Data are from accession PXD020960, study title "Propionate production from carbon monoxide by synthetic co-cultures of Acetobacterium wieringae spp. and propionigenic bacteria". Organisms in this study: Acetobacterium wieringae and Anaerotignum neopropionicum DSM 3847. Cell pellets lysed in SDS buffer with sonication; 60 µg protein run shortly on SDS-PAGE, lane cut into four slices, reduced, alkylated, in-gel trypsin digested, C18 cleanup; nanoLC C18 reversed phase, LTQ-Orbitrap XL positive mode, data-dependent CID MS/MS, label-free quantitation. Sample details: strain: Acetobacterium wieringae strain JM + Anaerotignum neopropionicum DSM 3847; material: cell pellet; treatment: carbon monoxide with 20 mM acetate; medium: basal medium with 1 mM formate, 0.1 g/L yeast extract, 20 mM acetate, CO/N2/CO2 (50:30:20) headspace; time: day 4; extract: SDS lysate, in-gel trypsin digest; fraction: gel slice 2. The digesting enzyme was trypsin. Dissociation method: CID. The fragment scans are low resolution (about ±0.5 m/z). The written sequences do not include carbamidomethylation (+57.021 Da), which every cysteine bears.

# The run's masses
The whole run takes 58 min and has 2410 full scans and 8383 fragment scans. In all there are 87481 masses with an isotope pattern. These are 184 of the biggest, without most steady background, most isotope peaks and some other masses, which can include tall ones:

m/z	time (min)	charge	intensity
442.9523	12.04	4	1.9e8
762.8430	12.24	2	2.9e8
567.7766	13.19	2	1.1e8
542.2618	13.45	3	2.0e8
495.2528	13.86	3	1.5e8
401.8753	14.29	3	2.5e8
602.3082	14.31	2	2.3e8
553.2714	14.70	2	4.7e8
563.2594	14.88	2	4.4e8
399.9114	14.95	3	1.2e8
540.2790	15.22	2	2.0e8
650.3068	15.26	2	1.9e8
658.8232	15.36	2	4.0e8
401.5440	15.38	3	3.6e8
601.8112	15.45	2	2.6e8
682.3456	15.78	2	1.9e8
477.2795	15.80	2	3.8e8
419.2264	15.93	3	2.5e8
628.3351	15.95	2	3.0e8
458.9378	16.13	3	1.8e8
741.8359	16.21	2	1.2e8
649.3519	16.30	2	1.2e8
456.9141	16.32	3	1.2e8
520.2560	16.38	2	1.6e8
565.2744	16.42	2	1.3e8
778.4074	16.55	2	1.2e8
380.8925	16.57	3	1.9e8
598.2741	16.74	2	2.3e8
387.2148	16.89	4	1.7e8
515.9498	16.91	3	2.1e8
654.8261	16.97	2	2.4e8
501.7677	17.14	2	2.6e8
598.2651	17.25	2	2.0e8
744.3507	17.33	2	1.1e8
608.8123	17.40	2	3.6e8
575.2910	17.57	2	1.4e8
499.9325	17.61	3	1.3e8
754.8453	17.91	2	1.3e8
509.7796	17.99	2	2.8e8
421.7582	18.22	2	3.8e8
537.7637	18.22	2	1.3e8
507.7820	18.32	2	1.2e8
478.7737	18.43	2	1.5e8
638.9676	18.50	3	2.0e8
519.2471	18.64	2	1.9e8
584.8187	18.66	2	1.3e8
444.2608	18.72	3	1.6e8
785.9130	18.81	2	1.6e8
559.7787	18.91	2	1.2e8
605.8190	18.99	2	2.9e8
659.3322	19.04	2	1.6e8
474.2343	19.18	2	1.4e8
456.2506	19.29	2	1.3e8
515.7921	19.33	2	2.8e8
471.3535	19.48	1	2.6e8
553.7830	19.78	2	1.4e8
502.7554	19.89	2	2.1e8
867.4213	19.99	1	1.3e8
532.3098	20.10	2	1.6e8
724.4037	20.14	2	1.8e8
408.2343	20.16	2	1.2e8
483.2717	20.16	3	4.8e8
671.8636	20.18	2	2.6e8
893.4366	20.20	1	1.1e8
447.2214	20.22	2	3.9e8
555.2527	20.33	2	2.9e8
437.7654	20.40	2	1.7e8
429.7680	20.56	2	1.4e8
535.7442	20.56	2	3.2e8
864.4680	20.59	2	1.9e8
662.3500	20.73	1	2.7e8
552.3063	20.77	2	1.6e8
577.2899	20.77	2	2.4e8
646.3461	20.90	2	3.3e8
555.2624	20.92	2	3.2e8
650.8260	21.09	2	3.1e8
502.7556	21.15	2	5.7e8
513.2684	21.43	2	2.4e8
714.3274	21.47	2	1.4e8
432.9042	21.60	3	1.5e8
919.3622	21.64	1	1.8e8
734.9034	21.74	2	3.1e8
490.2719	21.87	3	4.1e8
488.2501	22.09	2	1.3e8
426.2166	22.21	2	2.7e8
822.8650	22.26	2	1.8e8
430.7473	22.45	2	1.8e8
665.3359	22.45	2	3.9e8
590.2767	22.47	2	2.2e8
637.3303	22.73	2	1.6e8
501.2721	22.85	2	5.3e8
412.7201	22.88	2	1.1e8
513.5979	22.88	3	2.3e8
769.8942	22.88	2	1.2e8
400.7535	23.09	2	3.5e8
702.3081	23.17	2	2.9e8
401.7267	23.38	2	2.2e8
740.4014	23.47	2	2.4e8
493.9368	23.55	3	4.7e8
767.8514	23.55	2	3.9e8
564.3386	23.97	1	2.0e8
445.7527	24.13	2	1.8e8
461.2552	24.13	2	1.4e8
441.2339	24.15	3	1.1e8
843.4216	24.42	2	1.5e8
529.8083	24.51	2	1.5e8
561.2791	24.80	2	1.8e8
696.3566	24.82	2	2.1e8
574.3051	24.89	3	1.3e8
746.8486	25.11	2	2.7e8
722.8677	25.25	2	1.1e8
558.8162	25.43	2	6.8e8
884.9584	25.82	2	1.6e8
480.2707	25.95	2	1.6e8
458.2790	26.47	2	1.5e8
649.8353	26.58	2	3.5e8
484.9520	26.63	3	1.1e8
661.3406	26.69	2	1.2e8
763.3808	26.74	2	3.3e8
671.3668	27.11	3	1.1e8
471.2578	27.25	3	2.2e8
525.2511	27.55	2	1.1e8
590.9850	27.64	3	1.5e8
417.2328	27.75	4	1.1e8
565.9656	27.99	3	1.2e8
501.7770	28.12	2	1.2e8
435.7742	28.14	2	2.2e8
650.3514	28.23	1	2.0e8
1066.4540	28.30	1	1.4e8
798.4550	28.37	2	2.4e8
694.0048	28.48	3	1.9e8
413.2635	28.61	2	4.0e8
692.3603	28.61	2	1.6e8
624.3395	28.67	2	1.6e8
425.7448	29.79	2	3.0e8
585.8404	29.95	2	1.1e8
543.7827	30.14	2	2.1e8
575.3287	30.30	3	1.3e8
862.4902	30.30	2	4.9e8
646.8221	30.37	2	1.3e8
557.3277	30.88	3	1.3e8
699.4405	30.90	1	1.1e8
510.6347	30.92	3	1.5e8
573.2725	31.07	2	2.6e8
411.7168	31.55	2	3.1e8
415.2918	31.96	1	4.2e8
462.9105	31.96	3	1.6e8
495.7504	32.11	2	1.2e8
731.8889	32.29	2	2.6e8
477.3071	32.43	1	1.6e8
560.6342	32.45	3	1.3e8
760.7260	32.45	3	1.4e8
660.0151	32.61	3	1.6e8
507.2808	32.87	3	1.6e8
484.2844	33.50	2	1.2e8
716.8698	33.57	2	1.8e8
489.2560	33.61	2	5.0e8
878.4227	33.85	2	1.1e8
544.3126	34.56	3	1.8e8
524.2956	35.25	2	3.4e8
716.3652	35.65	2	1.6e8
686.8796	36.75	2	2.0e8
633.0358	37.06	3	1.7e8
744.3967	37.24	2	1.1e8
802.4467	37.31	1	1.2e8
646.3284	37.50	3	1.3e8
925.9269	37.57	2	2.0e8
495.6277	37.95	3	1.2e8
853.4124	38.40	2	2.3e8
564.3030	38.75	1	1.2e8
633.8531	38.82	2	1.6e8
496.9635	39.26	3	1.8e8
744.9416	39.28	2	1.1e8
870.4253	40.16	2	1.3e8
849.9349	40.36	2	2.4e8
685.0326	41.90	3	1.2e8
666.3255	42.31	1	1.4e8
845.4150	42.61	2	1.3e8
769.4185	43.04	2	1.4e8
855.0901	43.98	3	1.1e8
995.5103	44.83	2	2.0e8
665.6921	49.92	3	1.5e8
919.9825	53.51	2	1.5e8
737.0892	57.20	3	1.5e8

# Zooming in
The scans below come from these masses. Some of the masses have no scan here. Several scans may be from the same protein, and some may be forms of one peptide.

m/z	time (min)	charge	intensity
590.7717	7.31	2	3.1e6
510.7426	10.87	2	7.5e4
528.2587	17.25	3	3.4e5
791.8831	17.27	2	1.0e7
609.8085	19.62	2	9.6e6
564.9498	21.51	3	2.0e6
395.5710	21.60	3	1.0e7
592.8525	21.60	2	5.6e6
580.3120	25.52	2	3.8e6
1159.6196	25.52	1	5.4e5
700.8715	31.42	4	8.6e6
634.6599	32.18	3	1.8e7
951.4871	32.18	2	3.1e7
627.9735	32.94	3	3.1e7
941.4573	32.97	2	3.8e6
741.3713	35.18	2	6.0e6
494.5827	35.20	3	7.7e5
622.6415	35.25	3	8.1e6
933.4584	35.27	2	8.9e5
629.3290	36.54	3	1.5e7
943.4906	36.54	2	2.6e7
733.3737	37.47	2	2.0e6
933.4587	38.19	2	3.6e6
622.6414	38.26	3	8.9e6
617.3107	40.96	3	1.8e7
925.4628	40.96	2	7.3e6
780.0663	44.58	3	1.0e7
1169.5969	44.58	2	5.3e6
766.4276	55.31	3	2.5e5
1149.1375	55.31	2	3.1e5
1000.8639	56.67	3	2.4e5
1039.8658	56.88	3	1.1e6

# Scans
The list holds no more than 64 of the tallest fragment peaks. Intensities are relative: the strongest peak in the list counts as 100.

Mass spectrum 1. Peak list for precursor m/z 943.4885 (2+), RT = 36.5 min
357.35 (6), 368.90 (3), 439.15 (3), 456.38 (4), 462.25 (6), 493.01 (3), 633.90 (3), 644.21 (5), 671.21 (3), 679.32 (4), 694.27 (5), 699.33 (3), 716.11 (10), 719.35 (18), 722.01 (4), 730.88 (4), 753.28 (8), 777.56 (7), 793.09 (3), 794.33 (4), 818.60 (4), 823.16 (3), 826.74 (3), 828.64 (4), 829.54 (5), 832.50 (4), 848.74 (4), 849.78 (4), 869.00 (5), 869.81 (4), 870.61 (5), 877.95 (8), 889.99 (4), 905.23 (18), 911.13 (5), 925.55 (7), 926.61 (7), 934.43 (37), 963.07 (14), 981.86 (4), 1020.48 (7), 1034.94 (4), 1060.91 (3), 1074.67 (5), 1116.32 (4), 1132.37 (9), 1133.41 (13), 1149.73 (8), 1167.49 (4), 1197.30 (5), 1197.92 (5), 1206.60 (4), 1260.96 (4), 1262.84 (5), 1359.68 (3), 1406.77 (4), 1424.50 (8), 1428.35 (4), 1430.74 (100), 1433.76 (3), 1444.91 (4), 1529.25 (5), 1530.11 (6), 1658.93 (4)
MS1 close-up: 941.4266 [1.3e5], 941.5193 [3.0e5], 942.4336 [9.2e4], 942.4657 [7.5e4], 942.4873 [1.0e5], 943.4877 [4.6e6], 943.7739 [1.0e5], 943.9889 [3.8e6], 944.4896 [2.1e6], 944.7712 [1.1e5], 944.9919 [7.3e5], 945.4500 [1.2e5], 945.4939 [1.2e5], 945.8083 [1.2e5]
Candidate: QVEVPAEIDSVGSLGVMR (99%)
Assignments: 439.15 = b4-NH3, 456.38 = b4, 462.25 = y4, 716.11 = y14^2+, 719.35 = y7, 753.28 = b7, 818.60 = y8, 905.23 = y9, 934.43 = precursor-H2O^2+, 1020.48 = y10, 1133.41 = y11, 1167.49 = b11, 1206.60 = b12-H2O, 1406.77 = b14-H2O, 1424.50 = b14, 1430.74 = y14, 1658.93 = y16

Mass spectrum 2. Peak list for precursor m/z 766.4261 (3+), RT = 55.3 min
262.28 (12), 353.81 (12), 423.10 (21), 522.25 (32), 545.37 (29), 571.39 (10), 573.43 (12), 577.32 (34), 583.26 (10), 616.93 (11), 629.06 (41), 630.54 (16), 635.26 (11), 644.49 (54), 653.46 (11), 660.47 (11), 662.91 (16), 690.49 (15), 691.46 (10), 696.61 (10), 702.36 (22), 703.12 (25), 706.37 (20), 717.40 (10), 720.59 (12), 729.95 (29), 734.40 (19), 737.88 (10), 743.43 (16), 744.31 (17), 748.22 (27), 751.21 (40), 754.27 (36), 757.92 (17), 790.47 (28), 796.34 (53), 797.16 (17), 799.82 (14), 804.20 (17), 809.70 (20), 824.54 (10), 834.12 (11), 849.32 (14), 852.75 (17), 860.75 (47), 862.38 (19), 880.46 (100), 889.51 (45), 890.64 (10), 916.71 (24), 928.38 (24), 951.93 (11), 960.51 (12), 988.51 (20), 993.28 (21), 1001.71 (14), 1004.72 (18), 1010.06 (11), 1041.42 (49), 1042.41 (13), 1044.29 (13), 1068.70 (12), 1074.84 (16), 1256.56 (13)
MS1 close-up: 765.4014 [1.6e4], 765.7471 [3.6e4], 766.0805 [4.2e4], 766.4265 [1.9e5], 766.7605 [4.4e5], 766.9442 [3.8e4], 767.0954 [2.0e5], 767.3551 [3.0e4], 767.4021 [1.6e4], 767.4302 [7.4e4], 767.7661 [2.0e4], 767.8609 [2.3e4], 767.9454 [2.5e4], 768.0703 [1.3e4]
Candidate: IQELSPIFIPEGIGLLSIDDK (90%)
Assignments: 262.28 = y2, 571.39 = b5 or y11-H2O^2+, 577.32 = y5, 629.06 = y12^2+, 662.91 = b12^2+, 690.49 = y6, 748.22 = b14^2+, 860.75 = b16^2+ or y8, 928.38 = b8, 1041.42 = b9, 1042.41 = b9 M+1, 1256.56 = y12

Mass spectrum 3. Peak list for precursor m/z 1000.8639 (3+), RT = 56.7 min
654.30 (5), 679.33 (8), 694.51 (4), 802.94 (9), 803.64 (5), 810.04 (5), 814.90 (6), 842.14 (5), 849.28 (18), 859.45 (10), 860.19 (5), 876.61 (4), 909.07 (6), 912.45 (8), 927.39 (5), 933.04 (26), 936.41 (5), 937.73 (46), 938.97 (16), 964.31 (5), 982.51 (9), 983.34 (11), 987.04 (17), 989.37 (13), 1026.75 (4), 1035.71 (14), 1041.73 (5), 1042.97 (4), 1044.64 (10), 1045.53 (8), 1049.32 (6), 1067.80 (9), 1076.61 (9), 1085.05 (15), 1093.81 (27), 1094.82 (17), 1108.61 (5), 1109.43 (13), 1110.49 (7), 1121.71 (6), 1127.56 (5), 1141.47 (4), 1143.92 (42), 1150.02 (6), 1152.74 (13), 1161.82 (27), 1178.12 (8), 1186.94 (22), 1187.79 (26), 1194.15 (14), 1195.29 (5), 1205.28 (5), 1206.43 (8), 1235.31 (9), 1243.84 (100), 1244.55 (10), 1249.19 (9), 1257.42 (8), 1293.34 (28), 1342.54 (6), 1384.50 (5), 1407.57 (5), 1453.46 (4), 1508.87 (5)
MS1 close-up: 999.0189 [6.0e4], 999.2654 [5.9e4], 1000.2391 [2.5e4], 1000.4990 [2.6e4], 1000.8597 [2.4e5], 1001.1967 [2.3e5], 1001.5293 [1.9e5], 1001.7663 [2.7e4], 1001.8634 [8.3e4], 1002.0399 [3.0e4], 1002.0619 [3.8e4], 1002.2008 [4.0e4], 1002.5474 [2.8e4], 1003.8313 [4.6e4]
Candidate: GETQVLSVVTLGVLGDVQKLDGLSNEDSK (99%)
Assignments: 679.33 = y6, 802.94 = y15^2+, 849.28 = y8, 859.45 = y16^2+, 909.07 = y17^2+, 937.73 = y18^2+, 964.31 = y9, 1035.71 = y20-H2O^2+, 1044.64 = y20^2+, 1067.80 = b21-H2O^2+, 1076.61 = b21^2+, 1127.56 = b11, 1143.92 = y22^2+, 1152.74 = b23-H2O^2+, 1161.82 = b23^2+, 1186.94 = y23^2+, 1205.28 = b24^2+, 1243.84 = y24^2+, 1293.34 = y25^2+, 1384.50 = b27^2+

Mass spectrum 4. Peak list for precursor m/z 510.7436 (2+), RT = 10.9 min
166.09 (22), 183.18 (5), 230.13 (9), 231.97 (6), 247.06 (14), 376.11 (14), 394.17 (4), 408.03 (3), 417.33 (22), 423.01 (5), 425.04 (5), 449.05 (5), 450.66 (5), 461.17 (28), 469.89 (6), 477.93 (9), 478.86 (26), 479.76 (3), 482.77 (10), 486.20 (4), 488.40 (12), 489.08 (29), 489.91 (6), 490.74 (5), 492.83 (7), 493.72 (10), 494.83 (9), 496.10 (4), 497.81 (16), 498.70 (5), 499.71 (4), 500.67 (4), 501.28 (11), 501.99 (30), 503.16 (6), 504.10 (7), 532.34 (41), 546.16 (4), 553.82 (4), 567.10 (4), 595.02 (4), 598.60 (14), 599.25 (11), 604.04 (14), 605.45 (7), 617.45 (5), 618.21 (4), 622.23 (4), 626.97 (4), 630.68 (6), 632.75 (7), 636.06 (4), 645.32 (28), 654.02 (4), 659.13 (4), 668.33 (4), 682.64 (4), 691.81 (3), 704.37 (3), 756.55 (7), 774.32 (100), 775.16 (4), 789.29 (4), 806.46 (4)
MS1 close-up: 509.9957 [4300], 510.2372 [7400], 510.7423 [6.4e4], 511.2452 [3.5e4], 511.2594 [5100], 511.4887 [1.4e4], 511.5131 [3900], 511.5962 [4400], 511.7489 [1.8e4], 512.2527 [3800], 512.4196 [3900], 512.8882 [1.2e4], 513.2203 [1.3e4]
Candidate: VM[+15.9949]EIDGQGR (99%)
Assignments: 231.97 = y2, 247.06 = b2, 376.11 = b3, 417.33 = y4, 461.17 = y8^2+ or a4, 489.08 = b4, 489.91 = b4 M+1, 501.99 = precursor-H2O^2+, 532.34 = y5, 604.04 = b5, 645.32 = y6, 774.32 = y7, 775.16 = y7 M+1, 789.29 = b7

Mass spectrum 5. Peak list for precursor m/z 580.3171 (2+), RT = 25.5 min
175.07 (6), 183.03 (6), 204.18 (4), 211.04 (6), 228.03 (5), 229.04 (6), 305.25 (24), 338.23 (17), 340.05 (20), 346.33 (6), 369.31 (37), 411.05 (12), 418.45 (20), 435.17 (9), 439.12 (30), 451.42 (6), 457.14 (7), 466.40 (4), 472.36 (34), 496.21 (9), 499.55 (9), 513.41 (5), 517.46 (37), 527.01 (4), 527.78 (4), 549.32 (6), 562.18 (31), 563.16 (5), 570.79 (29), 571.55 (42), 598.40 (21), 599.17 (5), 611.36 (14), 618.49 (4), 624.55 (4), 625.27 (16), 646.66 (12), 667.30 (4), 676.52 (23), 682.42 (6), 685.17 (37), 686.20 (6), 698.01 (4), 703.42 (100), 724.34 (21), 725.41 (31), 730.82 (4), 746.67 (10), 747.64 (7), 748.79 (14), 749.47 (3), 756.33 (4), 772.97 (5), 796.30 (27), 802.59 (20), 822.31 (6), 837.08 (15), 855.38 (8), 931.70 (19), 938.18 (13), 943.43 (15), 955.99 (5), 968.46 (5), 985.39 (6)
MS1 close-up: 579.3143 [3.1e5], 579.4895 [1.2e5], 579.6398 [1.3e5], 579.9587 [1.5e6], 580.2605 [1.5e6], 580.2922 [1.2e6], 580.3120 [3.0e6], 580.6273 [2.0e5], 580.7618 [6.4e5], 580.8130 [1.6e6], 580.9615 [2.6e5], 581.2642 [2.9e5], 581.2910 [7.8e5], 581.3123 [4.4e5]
Candidate: EVEVGEVLTGK (99%)
Assignments: 204.18 = y2, 229.04 = b2, 305.25 = y3, 418.45 = y4, 466.40 = y9^2+, 496.21 = b5-H2O, 517.46 = y5, 571.55 = precursor-H2O^2+, 625.27 = b6-H2O, 646.66 = y6, 703.42 = y7, 724.34 = b7-H2O, 802.59 = y8, 855.38 = b8, 931.70 = y9

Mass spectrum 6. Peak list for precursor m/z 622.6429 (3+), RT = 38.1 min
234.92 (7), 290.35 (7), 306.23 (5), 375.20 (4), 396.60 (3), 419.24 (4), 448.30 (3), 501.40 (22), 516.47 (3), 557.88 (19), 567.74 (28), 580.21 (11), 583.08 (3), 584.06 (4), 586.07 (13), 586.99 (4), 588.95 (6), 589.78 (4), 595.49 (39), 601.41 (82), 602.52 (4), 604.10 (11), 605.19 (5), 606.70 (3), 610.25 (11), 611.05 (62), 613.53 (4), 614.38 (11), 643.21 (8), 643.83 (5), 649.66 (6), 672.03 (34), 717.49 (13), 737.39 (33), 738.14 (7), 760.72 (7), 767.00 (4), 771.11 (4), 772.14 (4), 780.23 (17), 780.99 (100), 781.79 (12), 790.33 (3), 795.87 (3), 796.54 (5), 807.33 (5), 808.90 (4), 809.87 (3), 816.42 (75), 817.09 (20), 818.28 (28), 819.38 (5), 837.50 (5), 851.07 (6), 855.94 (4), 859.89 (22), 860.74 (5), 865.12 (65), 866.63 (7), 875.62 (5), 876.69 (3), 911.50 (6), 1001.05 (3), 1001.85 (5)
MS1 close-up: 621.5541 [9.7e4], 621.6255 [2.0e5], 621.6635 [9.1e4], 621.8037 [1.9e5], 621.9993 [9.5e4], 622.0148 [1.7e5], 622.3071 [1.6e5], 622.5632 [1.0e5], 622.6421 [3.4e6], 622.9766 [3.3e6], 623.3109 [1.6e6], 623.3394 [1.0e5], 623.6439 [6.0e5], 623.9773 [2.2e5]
Candidate: M[+15.9949]SASMDLIGQVLGKEDR (99%)
Assignments: 234.92 = b2, 306.23 = b3, 419.24 = y3, 501.40 = y9^2+, 557.88 = y10^2+, 604.10 = y5, 605.19 = y5 M+1, 614.38 = y11^2+, 672.03 = y12^2+, 717.49 = y6, 737.39 = y13^2+, 780.99 = y14^2+, 816.42 = y7, 859.89 = y16^2+, 865.12 = b8

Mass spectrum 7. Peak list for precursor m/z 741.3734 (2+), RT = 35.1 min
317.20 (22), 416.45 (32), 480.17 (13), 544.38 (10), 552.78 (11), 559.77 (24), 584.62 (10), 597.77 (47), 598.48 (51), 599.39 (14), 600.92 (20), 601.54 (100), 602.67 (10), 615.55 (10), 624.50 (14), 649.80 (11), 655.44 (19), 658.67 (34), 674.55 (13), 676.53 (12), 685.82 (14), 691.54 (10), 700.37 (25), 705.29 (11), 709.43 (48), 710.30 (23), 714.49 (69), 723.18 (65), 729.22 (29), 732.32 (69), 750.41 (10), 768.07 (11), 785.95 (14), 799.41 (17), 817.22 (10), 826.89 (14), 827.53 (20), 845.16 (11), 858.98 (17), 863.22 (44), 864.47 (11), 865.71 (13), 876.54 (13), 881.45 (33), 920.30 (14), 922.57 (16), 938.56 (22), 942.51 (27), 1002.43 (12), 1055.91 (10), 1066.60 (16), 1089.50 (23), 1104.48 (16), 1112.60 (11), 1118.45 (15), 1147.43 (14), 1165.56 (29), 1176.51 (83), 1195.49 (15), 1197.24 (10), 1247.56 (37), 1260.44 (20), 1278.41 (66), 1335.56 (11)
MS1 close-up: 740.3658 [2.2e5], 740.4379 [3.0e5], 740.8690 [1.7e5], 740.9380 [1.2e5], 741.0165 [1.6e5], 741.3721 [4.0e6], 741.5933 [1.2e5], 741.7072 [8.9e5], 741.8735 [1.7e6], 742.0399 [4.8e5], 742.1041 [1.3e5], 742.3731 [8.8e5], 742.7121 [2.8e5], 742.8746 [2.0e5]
Candidate: M[+15.9949]SASM[+15.9949]DLIGQVLGK (99%)
Assignments: 317.20 = y3, 416.45 = y4, 544.38 = y5, 601.54 = y6, 602.67 = y6 M+1, 624.50 = y12^2+, 655.44 = b6, 714.49 = y7, 732.32 = precursor-H2O^2+, 750.41 = b7-H2O, 827.53 = y8, 881.45 = b8, 920.30 = b9-H2O, 938.56 = b9, 942.51 = y9, 1066.60 = b10, 1089.50 = y10, 1147.43 = b11-H2O, 1165.56 = b11, 1176.51 = y11, 1247.56 = y12, 1278.41 = b12, 1335.56 = b13

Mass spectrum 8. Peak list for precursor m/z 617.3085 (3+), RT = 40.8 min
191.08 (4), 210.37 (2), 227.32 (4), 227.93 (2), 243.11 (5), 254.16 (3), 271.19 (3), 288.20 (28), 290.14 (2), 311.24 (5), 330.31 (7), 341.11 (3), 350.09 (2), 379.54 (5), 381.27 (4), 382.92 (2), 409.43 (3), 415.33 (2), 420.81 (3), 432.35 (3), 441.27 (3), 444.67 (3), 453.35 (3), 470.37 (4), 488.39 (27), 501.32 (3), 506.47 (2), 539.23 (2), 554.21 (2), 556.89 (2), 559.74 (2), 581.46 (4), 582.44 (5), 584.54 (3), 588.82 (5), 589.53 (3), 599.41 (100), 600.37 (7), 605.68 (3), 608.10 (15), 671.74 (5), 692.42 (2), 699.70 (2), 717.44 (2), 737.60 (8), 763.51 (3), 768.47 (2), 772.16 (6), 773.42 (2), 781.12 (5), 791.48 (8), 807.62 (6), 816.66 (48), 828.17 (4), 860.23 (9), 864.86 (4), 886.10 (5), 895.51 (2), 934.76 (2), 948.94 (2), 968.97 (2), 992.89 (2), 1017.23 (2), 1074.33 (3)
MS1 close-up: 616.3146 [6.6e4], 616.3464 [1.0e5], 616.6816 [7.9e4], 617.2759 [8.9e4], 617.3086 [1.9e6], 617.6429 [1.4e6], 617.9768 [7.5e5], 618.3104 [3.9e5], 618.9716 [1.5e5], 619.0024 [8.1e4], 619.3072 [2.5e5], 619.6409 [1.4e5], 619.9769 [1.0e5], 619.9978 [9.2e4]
Compared with scan 6, the neutral mass is about 16.00 Da lighter. Recurring here: that scan's y9^2+, y13^2+ and y16^2+.
Candidate: MSASMDLIGQVLGKEDR (95%)
Assignments: 191.08 = a2, 501.32 = y9^2+, 737.60 = y13^2+, 816.66 = y15^2+ or y7, 860.23 = y16^2+

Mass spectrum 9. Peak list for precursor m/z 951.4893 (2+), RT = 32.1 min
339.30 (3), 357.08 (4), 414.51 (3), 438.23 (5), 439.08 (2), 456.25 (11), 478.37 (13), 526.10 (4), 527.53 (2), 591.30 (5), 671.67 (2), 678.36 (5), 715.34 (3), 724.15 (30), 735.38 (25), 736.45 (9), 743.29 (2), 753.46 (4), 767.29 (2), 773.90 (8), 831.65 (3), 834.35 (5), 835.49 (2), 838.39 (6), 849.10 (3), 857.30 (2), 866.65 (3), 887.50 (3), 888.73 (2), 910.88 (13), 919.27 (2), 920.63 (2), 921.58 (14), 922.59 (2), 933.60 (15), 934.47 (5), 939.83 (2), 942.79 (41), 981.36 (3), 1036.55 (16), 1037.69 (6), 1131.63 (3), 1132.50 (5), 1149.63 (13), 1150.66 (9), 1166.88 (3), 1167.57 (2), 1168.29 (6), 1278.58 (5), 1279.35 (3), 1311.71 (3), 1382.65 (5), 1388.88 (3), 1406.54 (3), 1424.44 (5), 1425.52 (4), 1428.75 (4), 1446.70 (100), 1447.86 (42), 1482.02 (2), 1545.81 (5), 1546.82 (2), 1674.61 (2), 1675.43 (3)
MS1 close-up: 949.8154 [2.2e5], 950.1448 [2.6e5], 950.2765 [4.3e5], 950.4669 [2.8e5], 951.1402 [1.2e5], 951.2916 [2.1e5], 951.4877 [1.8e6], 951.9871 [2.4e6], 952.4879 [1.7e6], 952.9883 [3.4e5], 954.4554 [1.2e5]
Relative to scan 1, the neutral mass is about 16.00 Da heavier. The peaks in common include that scan's b4, b7 and b11. Shifted by that mass: that scan's y4 to 478.37, y8 to 834.35, y9 to 921.58, y10 to 1036.55, y11 to 1149.63.
Candidate: QVEVPAEIDSVGSLGVM[+15.9949]R (99%)
Assignments: 339.30 = b3-H2O, 357.08 = b3, 438.23 = b4-H2O, 456.25 = b4, 478.37 = y4, 591.30 = y5, 678.36 = y6, 724.15 = y14^2+, 735.38 = y7 or b7-H2O, 753.46 = b7, 834.35 = y8, 835.49 = y8 M+1, 887.50 = y17^2+, 921.58 = y9, 922.59 = y9 M+1, 942.79 = precursor-H2O^2+, 981.36 = b9, 1036.55 = y10, 1037.69 = y10 M+1, 1131.63 = y11-H2O, 1132.50 = y11-NH3, 1149.63 = y11, 1150.66 = y11 M+1, 1167.57 = b11, 1278.58 = y12, 1311.71 = b13, 1428.75 = y14-H2O, 1446.70 = y14, 1447.86 = y14 M+1, 1545.81 = y15, 1546.82 = y15 M+1

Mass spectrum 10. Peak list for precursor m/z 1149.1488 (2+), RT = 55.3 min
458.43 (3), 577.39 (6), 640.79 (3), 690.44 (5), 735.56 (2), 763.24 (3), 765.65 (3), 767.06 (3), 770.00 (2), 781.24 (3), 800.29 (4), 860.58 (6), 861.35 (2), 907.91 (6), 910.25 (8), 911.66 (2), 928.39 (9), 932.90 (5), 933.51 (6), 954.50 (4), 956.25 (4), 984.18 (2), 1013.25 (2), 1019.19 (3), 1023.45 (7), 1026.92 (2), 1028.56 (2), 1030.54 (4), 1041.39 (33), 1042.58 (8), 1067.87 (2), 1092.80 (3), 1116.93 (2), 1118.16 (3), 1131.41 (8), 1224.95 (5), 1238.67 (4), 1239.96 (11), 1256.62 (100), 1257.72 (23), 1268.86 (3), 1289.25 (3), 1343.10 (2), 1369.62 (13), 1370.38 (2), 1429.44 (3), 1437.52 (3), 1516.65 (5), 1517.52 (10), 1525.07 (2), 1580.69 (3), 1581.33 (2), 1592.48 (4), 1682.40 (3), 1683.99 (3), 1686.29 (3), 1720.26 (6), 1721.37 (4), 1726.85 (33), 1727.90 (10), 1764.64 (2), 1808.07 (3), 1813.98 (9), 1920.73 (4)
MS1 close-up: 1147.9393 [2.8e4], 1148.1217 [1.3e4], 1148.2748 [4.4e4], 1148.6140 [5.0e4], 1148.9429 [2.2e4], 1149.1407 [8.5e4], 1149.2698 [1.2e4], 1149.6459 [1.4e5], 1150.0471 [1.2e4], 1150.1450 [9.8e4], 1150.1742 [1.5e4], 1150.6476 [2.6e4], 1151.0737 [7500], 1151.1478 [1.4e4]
The same neutral mass as scan 2, at another charge and at about the same time. Shared peaks include that scan's b8, b9, y5, y6 and y12.
Candidate: IQELSPIFIPEGIGLLSIDDK (90%)
Assignments: 577.39 = y5, 690.44 = y6, 763.24 = b7-H2O, 781.24 = b7, 860.58 = y8, 928.39 = b8, 1023.45 = b9-H2O, 1028.56 = y19^2+, 1030.54 = y10, 1041.39 = b9, 1042.58 = b9 M+1, 1238.67 = y12-H2O, 1256.62 = y12, 1257.72 = y12 M+1, 1369.62 = y13, 1516.65 = y14, 1726.85 = y16, 1727.90 = y16 M+1, 1808.07 = b17, 1813.98 = y17

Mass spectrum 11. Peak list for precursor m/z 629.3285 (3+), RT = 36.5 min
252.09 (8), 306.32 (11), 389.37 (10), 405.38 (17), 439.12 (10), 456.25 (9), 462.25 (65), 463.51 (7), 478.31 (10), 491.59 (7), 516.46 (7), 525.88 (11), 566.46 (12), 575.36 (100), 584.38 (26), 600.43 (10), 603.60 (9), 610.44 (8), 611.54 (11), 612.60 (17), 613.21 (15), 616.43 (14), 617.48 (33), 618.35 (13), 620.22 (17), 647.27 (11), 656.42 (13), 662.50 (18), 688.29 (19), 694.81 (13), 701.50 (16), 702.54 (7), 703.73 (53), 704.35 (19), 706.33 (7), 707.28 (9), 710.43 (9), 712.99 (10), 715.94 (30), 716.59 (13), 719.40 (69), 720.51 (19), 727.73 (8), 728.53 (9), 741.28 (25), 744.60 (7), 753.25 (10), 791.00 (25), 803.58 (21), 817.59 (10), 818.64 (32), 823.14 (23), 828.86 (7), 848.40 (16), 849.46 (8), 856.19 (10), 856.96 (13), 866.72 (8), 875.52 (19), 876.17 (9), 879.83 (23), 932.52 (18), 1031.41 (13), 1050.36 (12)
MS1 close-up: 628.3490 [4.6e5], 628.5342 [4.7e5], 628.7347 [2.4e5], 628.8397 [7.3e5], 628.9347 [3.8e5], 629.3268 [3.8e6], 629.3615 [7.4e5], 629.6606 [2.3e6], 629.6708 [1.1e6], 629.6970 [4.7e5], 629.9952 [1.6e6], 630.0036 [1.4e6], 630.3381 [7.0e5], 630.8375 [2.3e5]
Same neutral mass as scan 1, in a different charge state and at about the same time. The peaks in common include scan 1's b4, b7, y4, y7, y8 and y14^2+.
Candidate: QVEVPAEIDSVGSLGVMR (99%)
Assignments: 306.32 = y2, 405.38 = y3, 456.25 = b4, 462.25 = y4, 491.59 = b9^2+, 575.36 = y5, 584.38 = b11^2+, 613.21 = b12^2+, 656.42 = b13^2+, 662.50 = y6, 701.50 = y7-H2O, 702.54 = y7-H2O M+1, 712.99 = b14^2+, 715.94 = y14^2+, 719.40 = y7, 720.51 = y7 M+1, 753.25 = b7, 791.00 = b16^2+, 818.64 = y8, 866.72 = b8, 879.83 = y17^2+

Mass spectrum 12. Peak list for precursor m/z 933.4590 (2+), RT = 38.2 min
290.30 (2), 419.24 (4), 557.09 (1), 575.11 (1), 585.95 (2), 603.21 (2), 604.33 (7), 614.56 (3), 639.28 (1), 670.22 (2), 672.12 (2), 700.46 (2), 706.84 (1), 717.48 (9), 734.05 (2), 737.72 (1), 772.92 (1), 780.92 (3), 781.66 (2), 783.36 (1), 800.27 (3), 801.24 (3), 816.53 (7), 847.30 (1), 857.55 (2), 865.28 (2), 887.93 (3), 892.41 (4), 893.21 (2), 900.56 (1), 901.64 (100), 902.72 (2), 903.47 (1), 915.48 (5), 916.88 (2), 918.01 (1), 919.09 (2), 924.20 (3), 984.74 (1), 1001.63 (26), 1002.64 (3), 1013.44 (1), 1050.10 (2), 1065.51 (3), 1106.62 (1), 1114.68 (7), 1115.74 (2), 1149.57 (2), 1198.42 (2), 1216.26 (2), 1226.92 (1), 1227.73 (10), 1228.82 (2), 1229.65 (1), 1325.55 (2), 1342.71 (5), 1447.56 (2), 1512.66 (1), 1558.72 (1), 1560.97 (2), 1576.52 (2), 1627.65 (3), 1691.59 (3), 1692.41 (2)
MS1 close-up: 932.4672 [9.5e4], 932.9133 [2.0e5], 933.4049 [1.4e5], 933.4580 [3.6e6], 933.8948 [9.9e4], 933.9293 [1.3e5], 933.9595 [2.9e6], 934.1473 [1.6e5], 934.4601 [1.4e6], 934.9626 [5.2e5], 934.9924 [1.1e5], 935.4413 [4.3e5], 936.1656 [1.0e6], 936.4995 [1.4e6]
The same neutral mass as scan 6, at another charge and at about the same time. Recurring here: scan 6's y3, y5, y6, y7, y11^2+ and y14^2+.
Candidate: M[+15.9949]SASMDLIGQVLGKEDR (98%)
Assignments: 419.24 = y3, 604.33 = y5, 614.56 = y11^2+, 717.48 = y6, 780.92 = y14^2+, 816.53 = y7, 1001.63 = y9, 1002.64 = y9 M+1, 1114.68 = y10, 1115.74 = y10 M+1, 1149.57 = b11, 1227.73 = y11, 1228.82 = y11 M+1, 1342.71 = y12

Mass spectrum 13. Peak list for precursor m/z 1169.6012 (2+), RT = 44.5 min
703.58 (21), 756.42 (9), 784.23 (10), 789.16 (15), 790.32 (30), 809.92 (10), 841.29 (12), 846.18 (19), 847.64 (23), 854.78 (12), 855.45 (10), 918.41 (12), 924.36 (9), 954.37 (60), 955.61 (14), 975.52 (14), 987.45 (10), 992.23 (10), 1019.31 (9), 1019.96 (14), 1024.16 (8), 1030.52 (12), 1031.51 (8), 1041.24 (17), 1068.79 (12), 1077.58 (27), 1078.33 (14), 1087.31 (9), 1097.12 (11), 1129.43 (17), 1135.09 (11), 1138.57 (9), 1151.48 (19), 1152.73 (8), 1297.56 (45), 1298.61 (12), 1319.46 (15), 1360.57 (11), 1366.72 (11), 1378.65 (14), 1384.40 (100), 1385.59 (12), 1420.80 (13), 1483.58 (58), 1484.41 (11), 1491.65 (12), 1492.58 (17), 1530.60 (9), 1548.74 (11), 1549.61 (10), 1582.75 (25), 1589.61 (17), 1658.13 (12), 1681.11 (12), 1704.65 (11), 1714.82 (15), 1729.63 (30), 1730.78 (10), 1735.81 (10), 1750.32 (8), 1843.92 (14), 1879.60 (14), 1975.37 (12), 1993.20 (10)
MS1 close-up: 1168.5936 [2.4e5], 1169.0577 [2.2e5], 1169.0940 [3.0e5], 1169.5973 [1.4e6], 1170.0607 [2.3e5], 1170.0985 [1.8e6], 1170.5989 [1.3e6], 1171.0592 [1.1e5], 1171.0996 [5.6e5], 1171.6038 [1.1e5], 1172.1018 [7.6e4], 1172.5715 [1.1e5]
Candidate: LAPDVIFVVSDYTQSDELQAK (99%)
Assignments: 756.42 = b7, 790.32 = y7, 855.45 = b8, 918.41 = y8, 954.37 = b9, 1019.31 = y9, 1077.58 = y19^2+, 1138.57 = b11-H2O, 1297.56 = y11, 1298.61 = y11 M+1, 1319.46 = b12, 1384.40 = y12, 1385.59 = y12 M+1, 1420.80 = b13, 1483.58 = y13, 1484.41 = y13 M+1, 1530.60 = b14-H2O, 1548.74 = b14, 1549.61 = b14 M+1, 1582.75 = y14, 1729.63 = y15, 1730.78 = y15 M+1, 1879.60 = b17

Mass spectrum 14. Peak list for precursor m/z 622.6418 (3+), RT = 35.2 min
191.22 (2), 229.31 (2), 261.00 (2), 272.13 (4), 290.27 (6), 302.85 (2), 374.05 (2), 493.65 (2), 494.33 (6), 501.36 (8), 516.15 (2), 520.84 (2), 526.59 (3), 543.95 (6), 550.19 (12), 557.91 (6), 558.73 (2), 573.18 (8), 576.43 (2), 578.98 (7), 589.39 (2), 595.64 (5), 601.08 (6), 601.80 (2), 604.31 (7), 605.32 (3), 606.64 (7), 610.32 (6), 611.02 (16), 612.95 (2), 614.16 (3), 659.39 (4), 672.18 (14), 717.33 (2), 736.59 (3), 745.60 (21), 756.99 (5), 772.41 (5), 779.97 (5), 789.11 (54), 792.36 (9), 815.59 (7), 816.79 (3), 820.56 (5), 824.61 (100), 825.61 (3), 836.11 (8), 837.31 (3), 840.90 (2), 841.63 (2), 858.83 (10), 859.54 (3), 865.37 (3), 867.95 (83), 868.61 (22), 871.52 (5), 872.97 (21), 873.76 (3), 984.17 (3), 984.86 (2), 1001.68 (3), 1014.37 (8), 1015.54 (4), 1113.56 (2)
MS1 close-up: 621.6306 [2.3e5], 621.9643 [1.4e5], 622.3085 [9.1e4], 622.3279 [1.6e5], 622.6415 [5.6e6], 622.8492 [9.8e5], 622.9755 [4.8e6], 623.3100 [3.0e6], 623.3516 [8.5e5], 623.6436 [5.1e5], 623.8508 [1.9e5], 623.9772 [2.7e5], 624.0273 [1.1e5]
The same precursor as scan 6, but 3 min earlier. A modification may sit on another residue here, which would move the fragments between the two sites. Shared peaks include scan 6's b8, y5, y9^2+, y10^2+ and y12^2+.
Candidate: MSASM[+15.9949]DLIGQVLGKEDR (99%)
Assignments: 191.22 = a2, 501.36 = y9^2+, 550.19 = y15^3+, 557.91 = y10^2+, 573.18 = y16-H2O^3+, 604.31 = y5, 605.32 = y5 M+1, 672.18 = y12^2+, 745.60 = y13^2+, 789.11 = y14^2+ or b15^2+, 824.61 = y15^2+, 865.37 = b8, 867.95 = y16^2+, 1001.68 = y9

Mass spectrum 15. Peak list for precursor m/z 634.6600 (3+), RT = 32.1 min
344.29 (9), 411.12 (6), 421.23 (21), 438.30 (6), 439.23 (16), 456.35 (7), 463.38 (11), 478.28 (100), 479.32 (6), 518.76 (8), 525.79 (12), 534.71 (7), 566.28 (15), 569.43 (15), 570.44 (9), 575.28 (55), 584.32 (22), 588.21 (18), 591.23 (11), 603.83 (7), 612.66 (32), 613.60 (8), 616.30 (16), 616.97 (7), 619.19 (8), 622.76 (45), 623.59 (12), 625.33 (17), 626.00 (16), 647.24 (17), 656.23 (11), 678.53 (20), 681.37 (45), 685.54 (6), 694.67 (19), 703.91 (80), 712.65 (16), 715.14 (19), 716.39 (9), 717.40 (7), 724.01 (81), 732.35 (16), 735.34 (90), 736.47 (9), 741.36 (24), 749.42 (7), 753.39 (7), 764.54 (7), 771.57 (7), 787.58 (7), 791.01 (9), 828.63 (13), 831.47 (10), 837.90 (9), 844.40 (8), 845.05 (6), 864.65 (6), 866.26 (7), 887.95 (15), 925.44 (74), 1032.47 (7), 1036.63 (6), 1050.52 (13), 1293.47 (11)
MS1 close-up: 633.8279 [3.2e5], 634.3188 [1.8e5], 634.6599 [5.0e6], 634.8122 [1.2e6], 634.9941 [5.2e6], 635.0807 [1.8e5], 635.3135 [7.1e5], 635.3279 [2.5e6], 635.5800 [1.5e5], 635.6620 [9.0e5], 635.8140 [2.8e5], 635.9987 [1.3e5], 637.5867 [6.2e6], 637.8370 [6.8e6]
The same neutral mass as scan 9, in a different charge state and at about the same time. Shared peaks include that scan's b4, b7, y4, y5, y6, y10, y14^2+ and y17^2+.
Candidate: QVEVPAEIDSVGSLGVM[+15.9949]R (99%)
Assignments: 421.23 = y3, 438.30 = b4-H2O, 439.23 = b4-NH3, 456.35 = b4, 478.28 = y4, 479.32 = y4 M+1, 518.76 = y10^2+, 525.79 = b10-H2O^2+, 534.71 = b10^2+, 575.28 = y11^2+, 584.32 = b11^2+, 591.23 = y5, 603.83 = b12-H2O^2+, 612.66 = b12^2+, 656.23 = b13^2+, 678.53 = y6, 703.91 = b14-H2O^2+, 724.01 = y14^2+, 732.35 = b15-H2O^2+, 735.34 = y7, 736.47 = y7 M+1, 741.36 = b15^2+, 753.39 = b7, 764.54 = y15-H2O^2+, 791.01 = b16^2+, 837.90 = y16^2+, 864.65 = b17^2+, 887.95 = y17^2+, 1036.63 = y10, 1050.52 = b10-H2O

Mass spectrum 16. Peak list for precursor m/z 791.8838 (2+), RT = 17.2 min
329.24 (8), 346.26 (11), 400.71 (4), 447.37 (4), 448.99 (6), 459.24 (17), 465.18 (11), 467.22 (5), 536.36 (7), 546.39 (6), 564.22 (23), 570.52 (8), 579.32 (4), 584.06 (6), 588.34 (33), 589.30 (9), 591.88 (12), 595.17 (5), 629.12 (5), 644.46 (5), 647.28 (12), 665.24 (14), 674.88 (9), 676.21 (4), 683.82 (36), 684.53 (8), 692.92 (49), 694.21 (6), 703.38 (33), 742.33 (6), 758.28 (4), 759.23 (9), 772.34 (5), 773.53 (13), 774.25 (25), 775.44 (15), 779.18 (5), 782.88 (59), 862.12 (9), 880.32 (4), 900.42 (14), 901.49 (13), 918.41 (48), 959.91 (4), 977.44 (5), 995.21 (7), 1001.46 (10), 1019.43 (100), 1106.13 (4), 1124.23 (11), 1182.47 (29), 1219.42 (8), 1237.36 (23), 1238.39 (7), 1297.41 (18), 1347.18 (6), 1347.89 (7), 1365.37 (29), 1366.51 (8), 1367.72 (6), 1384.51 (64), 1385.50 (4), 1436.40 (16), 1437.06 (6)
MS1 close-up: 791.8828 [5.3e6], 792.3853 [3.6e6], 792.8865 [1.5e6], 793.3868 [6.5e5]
Against scan 13, this peptide measures about 755.43 Da lighter. Shared peaks include scan 13's y8, y9, y11 and y12. Moved by the same mass: scan 13's b12 to 564.22 (b5 here), b13 to 665.24 (b6 here), b17 to 1124.23 (b10 here).
Candidate: VVSDYTQSDELQAK (99%)
Assignments: 329.24 = y3-NH3, 346.26 = y3, 459.24 = y4, 536.36 = a5, 564.22 = b5, 588.34 = y5, 589.30 = y5 M+1, 591.88 = y10^2+, 647.28 = b6-H2O, 665.24 = b6, 683.82 = y12-H2O^2+, 692.92 = y12^2+, 703.38 = y6, 742.33 = y13^2+, 772.34 = y7-H2O, 782.88 = precursor-H2O^2+, 880.32 = b8, 900.42 = y8-H2O, 918.41 = y8, 977.44 = b9-H2O, 995.21 = b9, 1001.46 = y9-H2O, 1019.43 = y9, 1124.23 = b10, 1182.47 = y10, 1219.42 = b11-H2O, 1237.36 = b11, 1238.39 = b11 M+1, 1297.41 = y11, 1365.37 = b12, 1366.51 = b12 M+1, 1384.51 = y12, 1385.50 = y12 M+1, 1436.40 = b13

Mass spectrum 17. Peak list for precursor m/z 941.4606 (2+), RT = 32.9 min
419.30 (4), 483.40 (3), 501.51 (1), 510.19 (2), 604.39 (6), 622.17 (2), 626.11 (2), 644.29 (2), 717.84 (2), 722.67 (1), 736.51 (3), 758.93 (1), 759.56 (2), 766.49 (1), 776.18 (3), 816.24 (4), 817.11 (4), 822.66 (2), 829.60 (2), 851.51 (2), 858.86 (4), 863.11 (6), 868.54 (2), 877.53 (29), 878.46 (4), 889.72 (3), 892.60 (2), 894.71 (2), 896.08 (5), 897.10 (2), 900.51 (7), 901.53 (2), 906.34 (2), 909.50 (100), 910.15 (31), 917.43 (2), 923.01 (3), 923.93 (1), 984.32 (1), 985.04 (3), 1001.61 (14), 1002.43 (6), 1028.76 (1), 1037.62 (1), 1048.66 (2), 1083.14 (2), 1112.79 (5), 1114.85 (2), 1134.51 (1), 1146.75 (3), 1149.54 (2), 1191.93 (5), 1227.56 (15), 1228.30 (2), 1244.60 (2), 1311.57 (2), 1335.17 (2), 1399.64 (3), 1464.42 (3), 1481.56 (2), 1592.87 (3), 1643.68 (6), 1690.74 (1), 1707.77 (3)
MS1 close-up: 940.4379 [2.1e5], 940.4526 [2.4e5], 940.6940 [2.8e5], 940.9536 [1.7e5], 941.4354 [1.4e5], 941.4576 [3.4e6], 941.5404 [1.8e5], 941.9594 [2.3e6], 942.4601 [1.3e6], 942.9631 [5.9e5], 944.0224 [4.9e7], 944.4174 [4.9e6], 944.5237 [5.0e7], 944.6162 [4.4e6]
Relative to scan 12, the neutral mass is about 16.00 Da heavier. Recurring here: scan 12's y3, y5, y9 and y11.
Candidate: M[+15.9949]SASM[+15.9949]DLIGQVLGKEDR (99%)
Assignments: 419.30 = y3, 604.39 = y5, 736.51 = y13-H2O^2+, 1001.61 = y9, 1002.43 = y9 M+1, 1227.56 = y11, 1592.87 = b15, 1707.77 = b16

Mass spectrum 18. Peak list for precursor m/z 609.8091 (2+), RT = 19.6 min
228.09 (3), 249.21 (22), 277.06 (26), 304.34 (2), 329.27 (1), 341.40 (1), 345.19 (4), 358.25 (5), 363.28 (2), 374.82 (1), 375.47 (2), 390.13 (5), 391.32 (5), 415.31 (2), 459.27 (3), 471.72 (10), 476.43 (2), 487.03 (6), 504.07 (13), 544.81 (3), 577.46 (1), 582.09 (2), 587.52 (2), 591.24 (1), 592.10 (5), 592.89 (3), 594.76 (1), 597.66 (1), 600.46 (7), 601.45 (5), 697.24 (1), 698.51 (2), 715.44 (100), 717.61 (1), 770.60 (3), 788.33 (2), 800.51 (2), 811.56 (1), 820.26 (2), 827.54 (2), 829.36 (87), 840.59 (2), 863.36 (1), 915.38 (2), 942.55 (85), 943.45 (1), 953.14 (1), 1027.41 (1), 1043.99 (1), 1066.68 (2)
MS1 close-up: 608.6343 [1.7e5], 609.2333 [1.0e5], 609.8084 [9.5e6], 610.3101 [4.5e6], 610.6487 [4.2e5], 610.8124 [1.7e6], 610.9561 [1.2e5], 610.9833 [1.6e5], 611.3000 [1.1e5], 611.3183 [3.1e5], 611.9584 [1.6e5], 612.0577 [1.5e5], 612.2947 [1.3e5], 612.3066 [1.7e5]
Candidate: YIINPNEAER (99%)
Assignments: 249.21 = a2, 277.06 = b2, 390.13 = b3, 415.31 = y7^2+, 471.72 = y8^2+, 476.43 = a4, 504.07 = y4 or b4, 600.46 = y5-H2O, 715.44 = y6 or b6, 827.54 = b7-NH3, 829.36 = y7, 942.55 = y8, 943.45 = y8 M+1

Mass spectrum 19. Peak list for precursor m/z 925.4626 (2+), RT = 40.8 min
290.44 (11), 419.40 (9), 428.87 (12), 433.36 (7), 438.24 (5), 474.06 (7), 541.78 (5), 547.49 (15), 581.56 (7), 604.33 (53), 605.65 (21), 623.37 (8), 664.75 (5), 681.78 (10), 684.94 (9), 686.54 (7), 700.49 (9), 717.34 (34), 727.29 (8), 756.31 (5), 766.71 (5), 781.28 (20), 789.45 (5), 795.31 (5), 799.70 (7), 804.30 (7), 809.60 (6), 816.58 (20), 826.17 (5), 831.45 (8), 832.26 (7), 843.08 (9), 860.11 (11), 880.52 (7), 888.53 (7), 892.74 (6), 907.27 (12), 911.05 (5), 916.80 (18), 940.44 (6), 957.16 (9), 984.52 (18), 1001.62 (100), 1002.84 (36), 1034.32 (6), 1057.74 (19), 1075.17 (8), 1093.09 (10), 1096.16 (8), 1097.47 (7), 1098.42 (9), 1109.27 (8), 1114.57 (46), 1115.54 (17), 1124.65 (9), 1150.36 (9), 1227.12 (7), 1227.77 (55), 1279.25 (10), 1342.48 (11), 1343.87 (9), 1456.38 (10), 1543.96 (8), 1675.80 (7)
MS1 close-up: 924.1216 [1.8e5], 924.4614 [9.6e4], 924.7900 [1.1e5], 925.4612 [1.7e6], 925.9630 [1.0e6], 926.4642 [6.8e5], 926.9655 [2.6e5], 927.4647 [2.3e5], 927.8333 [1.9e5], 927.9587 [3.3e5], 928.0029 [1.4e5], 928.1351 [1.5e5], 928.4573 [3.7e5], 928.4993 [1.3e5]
Relative to scan 12, the neutral mass is about 15.99 Da lighter. Shared peaks include scan 12's y3, y5, y6, y7, y9, y10 and y11.
Candidate: MSASMDLIGQVLGKEDR (99%)
Assignments: 290.44 = y2 or b3, 419.40 = y3, 547.49 = y4, 604.33 = y5, 605.65 = y11-H2O^2+, 623.37 = b6, 700.49 = y6-NH3, 717.34 = y6, 781.28 = y14^2+ or b15^2+, 816.58 = y7, 831.45 = b8-H2O, 860.11 = y16^2+, 888.53 = b9-H2O, 916.80 = precursor-H2O^2+, 984.52 = y9-NH3, 1001.62 = y9, 1034.32 = b10, 1114.57 = y10, 1227.77 = y11, 1543.96 = b15-NH3 or y14-NH3, 1675.80 = b16

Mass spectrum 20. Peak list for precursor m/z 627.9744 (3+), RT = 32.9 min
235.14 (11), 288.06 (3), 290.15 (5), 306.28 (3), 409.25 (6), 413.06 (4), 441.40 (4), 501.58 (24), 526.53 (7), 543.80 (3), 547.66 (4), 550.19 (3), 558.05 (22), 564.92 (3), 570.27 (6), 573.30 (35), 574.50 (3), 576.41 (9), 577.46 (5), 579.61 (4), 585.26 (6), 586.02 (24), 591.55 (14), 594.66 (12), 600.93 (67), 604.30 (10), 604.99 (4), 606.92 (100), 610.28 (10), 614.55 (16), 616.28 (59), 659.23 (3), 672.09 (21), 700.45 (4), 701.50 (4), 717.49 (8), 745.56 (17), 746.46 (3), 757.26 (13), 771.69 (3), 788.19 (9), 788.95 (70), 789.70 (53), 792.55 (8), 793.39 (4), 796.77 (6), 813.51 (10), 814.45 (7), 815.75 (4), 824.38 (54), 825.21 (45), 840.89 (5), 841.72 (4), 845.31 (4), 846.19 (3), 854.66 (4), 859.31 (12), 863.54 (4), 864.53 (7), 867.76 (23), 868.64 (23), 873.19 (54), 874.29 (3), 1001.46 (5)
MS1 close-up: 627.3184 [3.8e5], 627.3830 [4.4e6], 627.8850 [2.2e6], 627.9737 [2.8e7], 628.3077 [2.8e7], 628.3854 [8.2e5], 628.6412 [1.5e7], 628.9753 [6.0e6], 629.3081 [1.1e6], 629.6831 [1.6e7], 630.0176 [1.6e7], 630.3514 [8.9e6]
Relative to scan 6, this peptide measures about 15.99 Da heavier. The peaks in common include that scan's b2, b3, y5, y6, y9^2+, y10^2+, y11^2+ and y12^2+. Moved by the same mass, divided by the ion's charge: that scan's y13^2+ to 745.56, y14^2+ to 788.95, y16^2+ to 867.76.
Candidate: M[+15.9949]SASM[+15.9949]DLIGQVLGKEDR (99%)
Assignments: 235.14 = b2, 288.06 = b3-H2O, 290.15 = y2, 306.28 = b3, 501.58 = y9^2+, 558.05 = y10^2+, 604.30 = y5, 614.55 = y11^2+, 672.09 = y12^2+, 717.49 = y6, 745.56 = y13^2+, 788.95 = y14^2+, 824.38 = y15^2+, 867.76 = y16^2+, 1001.46 = y9

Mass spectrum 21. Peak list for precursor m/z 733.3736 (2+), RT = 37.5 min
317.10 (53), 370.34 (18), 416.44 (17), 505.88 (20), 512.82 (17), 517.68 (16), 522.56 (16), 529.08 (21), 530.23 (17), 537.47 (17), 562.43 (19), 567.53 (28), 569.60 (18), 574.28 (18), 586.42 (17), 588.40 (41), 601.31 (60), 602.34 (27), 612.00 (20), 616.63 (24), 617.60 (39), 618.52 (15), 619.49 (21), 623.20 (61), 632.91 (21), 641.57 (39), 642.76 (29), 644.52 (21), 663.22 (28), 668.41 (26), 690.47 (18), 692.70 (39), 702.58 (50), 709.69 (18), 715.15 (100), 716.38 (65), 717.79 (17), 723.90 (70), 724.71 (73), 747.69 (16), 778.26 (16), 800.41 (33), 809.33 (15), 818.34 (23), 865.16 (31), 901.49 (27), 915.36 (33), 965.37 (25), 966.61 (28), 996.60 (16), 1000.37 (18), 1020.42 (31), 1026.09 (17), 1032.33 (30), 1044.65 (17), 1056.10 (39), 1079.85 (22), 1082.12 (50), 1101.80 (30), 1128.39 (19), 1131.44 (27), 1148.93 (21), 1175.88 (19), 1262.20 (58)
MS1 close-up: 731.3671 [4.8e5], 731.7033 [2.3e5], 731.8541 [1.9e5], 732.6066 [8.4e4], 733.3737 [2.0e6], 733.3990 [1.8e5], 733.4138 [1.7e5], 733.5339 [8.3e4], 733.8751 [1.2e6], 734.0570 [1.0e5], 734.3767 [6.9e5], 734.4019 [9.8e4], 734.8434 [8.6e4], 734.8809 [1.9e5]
Relative to scan 7, the neutral mass is about 16.00 Da lighter. Recurring here: scan 7's y3 and y6. Moved by the same mass: that scan's b8 to 865.16.
Candidate: M[+15.9949]SASMDLIGQVLGK (50%) / MSASM[+15.9949]DLIGQVLGK (40%)
Assignments, taking the likeliest candidate: 317.10 = y3, 537.47 = y10^2+, 601.31 = y6, 602.34 = y6 M+1, 723.90 = precursor-H2O^2+, 865.16 = b8, 1032.33 = b10-H2O, 1131.44 = b11-H2O

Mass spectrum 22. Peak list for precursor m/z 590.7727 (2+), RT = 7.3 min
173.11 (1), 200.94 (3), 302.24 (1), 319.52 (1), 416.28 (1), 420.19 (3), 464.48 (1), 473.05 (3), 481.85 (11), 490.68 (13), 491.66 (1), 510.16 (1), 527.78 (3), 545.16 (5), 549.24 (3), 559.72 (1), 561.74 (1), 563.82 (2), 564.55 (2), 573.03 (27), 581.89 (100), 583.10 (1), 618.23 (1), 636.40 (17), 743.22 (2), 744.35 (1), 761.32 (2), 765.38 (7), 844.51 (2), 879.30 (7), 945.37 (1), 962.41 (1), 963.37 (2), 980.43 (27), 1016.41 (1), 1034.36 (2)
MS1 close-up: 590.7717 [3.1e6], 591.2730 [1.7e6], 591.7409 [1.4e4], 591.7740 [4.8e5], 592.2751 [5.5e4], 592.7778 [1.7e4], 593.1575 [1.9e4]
Candidate: AETNESETTAK (99%)
Assignments: 200.94 = b2, 420.19 = y4, 481.85 = y9-H2O^2+, 490.68 = y9^2+, 545.16 = b5, 549.24 = y5, 581.89 = precursor-H2O^2+, 636.40 = y6, 765.38 = y7, 879.30 = y8, 980.43 = y9, 1034.36 = b10

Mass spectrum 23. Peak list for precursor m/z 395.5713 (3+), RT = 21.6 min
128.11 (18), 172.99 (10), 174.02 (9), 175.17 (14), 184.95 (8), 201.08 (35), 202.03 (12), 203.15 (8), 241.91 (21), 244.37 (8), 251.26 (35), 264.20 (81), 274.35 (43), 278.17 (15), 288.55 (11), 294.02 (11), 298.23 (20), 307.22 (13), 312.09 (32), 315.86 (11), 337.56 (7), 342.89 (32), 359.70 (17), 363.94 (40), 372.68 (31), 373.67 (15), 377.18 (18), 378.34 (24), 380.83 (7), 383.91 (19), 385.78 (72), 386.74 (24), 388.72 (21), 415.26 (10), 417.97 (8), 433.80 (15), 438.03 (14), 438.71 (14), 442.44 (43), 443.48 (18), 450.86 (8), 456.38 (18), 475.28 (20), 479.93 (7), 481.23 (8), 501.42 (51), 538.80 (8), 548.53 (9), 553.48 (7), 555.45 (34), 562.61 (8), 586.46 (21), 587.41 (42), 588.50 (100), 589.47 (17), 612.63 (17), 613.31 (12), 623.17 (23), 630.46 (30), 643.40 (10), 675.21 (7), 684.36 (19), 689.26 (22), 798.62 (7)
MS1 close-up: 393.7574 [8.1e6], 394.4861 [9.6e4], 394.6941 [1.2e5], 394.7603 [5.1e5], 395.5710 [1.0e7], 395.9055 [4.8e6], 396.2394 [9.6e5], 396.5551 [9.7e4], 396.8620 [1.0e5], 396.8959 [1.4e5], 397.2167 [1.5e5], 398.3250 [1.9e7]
Candidate: AKEIIENIVR (99%)
Assignments: 175.17 = y1, 251.26 = y4^2+, 274.35 = y2, 278.17 = b5^2+, 315.86 = y5^2+, 342.89 = b6^2+, 442.44 = b4, 443.48 = b4 M+1, 456.38 = b8^2+, 501.42 = y4, 555.45 = b5, 630.46 = y5, 798.62 = b7

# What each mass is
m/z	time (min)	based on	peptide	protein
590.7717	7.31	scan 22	AETNESETTAK	ABC transporter substrate-binding protein (A0A5D0WUP1)
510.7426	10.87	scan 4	VM[+15.9949]EIDGQGR	pnp
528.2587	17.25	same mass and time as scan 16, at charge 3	VVSDYTQSDELQAK	ABC transporter substrate-binding protein (A0A5D0WUP1)
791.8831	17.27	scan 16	VVSDYTQSDELQAK	ABC transporter substrate-binding protein (A0A5D0WUP1)
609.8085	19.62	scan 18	YIINPNEAER	pnp
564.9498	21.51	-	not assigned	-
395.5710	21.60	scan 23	AKEIIENIVR	pnp
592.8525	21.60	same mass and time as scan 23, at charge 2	AKEIIENIVR	pnp
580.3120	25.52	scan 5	EVEVGEVLTGK	pnp
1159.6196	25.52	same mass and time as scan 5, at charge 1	EVEVGEVLTGK	pnp
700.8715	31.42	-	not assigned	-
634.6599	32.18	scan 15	QVEVPAEIDSVGSLGVM[+15.9949]R	ABC transporter substrate-binding protein (A0A5D0WUP1)
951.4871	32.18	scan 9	QVEVPAEIDSVGSLGVM[+15.9949]R	ABC transporter substrate-binding protein (A0A5D0WUP1)
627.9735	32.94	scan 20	M[+15.9949]SASM[+15.9949]DLIGQVLGKEDR	ABC transporter substrate-binding protein (A0A5D0WUP1)
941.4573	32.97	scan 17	M[+15.9949]SASM[+15.9949]DLIGQVLGKEDR	ABC transporter substrate-binding protein (A0A5D0WUP1)
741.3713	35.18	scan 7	M[+15.9949]SASM[+15.9949]DLIGQVLGK	ABC transporter substrate-binding protein (A0A5D0WUP1)
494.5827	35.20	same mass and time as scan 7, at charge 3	M[+15.9949]SASM[+15.9949]DLIGQVLGK	ABC transporter substrate-binding protein (A0A5D0WUP1)
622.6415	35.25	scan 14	MSASM[+15.9949]DLIGQVLGKEDR	ABC transporter substrate-binding protein (A0A5D0WUP1)
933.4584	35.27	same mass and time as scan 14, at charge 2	MSASM[+15.9949]DLIGQVLGKEDR	ABC transporter substrate-binding protein (A0A5D0WUP1)
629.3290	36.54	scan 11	QVEVPAEIDSVGSLGVMR	ABC transporter substrate-binding protein (A0A5D0WUP1)
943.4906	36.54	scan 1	QVEVPAEIDSVGSLGVMR	ABC transporter substrate-binding protein (A0A5D0WUP1)
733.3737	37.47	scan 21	M[+15.9949]SASMDLIGQVLGK (site uncertain)	ABC transporter substrate-binding protein (A0A5D0WUP1)
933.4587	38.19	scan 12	M[+15.9949]SASMDLIGQVLGKEDR	ABC transporter substrate-binding protein (A0A5D0WUP1)
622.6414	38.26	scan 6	M[+15.9949]SASMDLIGQVLGKEDR	ABC transporter substrate-binding protein (A0A5D0WUP1)
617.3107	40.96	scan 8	MSASMDLIGQVLGKEDR	ABC transporter substrate-binding protein (A0A5D0WUP1)
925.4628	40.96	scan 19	MSASMDLIGQVLGKEDR	ABC transporter substrate-binding protein (A0A5D0WUP1)
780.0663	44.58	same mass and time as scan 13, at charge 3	LAPDVIFVVSDYTQSDELQAK	ABC transporter substrate-binding protein (A0A5D0WUP1)
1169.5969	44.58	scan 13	LAPDVIFVVSDYTQSDELQAK	ABC transporter substrate-binding protein (A0A5D0WUP1)
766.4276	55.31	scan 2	IQELSPIFIPEGIGLLSIDDK	V-type ATP synthase alpha chain (A0A1F2PL81)
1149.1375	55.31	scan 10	IQELSPIFIPEGIGLLSIDDK	V-type ATP synthase alpha chain (A0A1F2PL81)
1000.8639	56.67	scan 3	GETQVLSVVTLGVLGDVQKLDGLSNEDSK	pnp
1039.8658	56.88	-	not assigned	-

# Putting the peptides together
- Scans 1, 6, 7, 8, 9, 11, 12, 13, 14, 15, 16, 17, 19, 20, 21 and 22: 6 peptides of ABC transporter substrate-binding protein (FXB42_03250, A0A5D0WUP1). These scans cover residues 25-35, 44-61, 119-139 and 157-173 of its 362 residues.
- Scans 3, 4, 5, 18 and 23: 5 peptides of Polyribonucleotide nucleotidyltransferase (pnp, A0A1F2PEK1). These scans cover residues 158-167, 342-370, 604-624 and 672-680 of its 692 residues.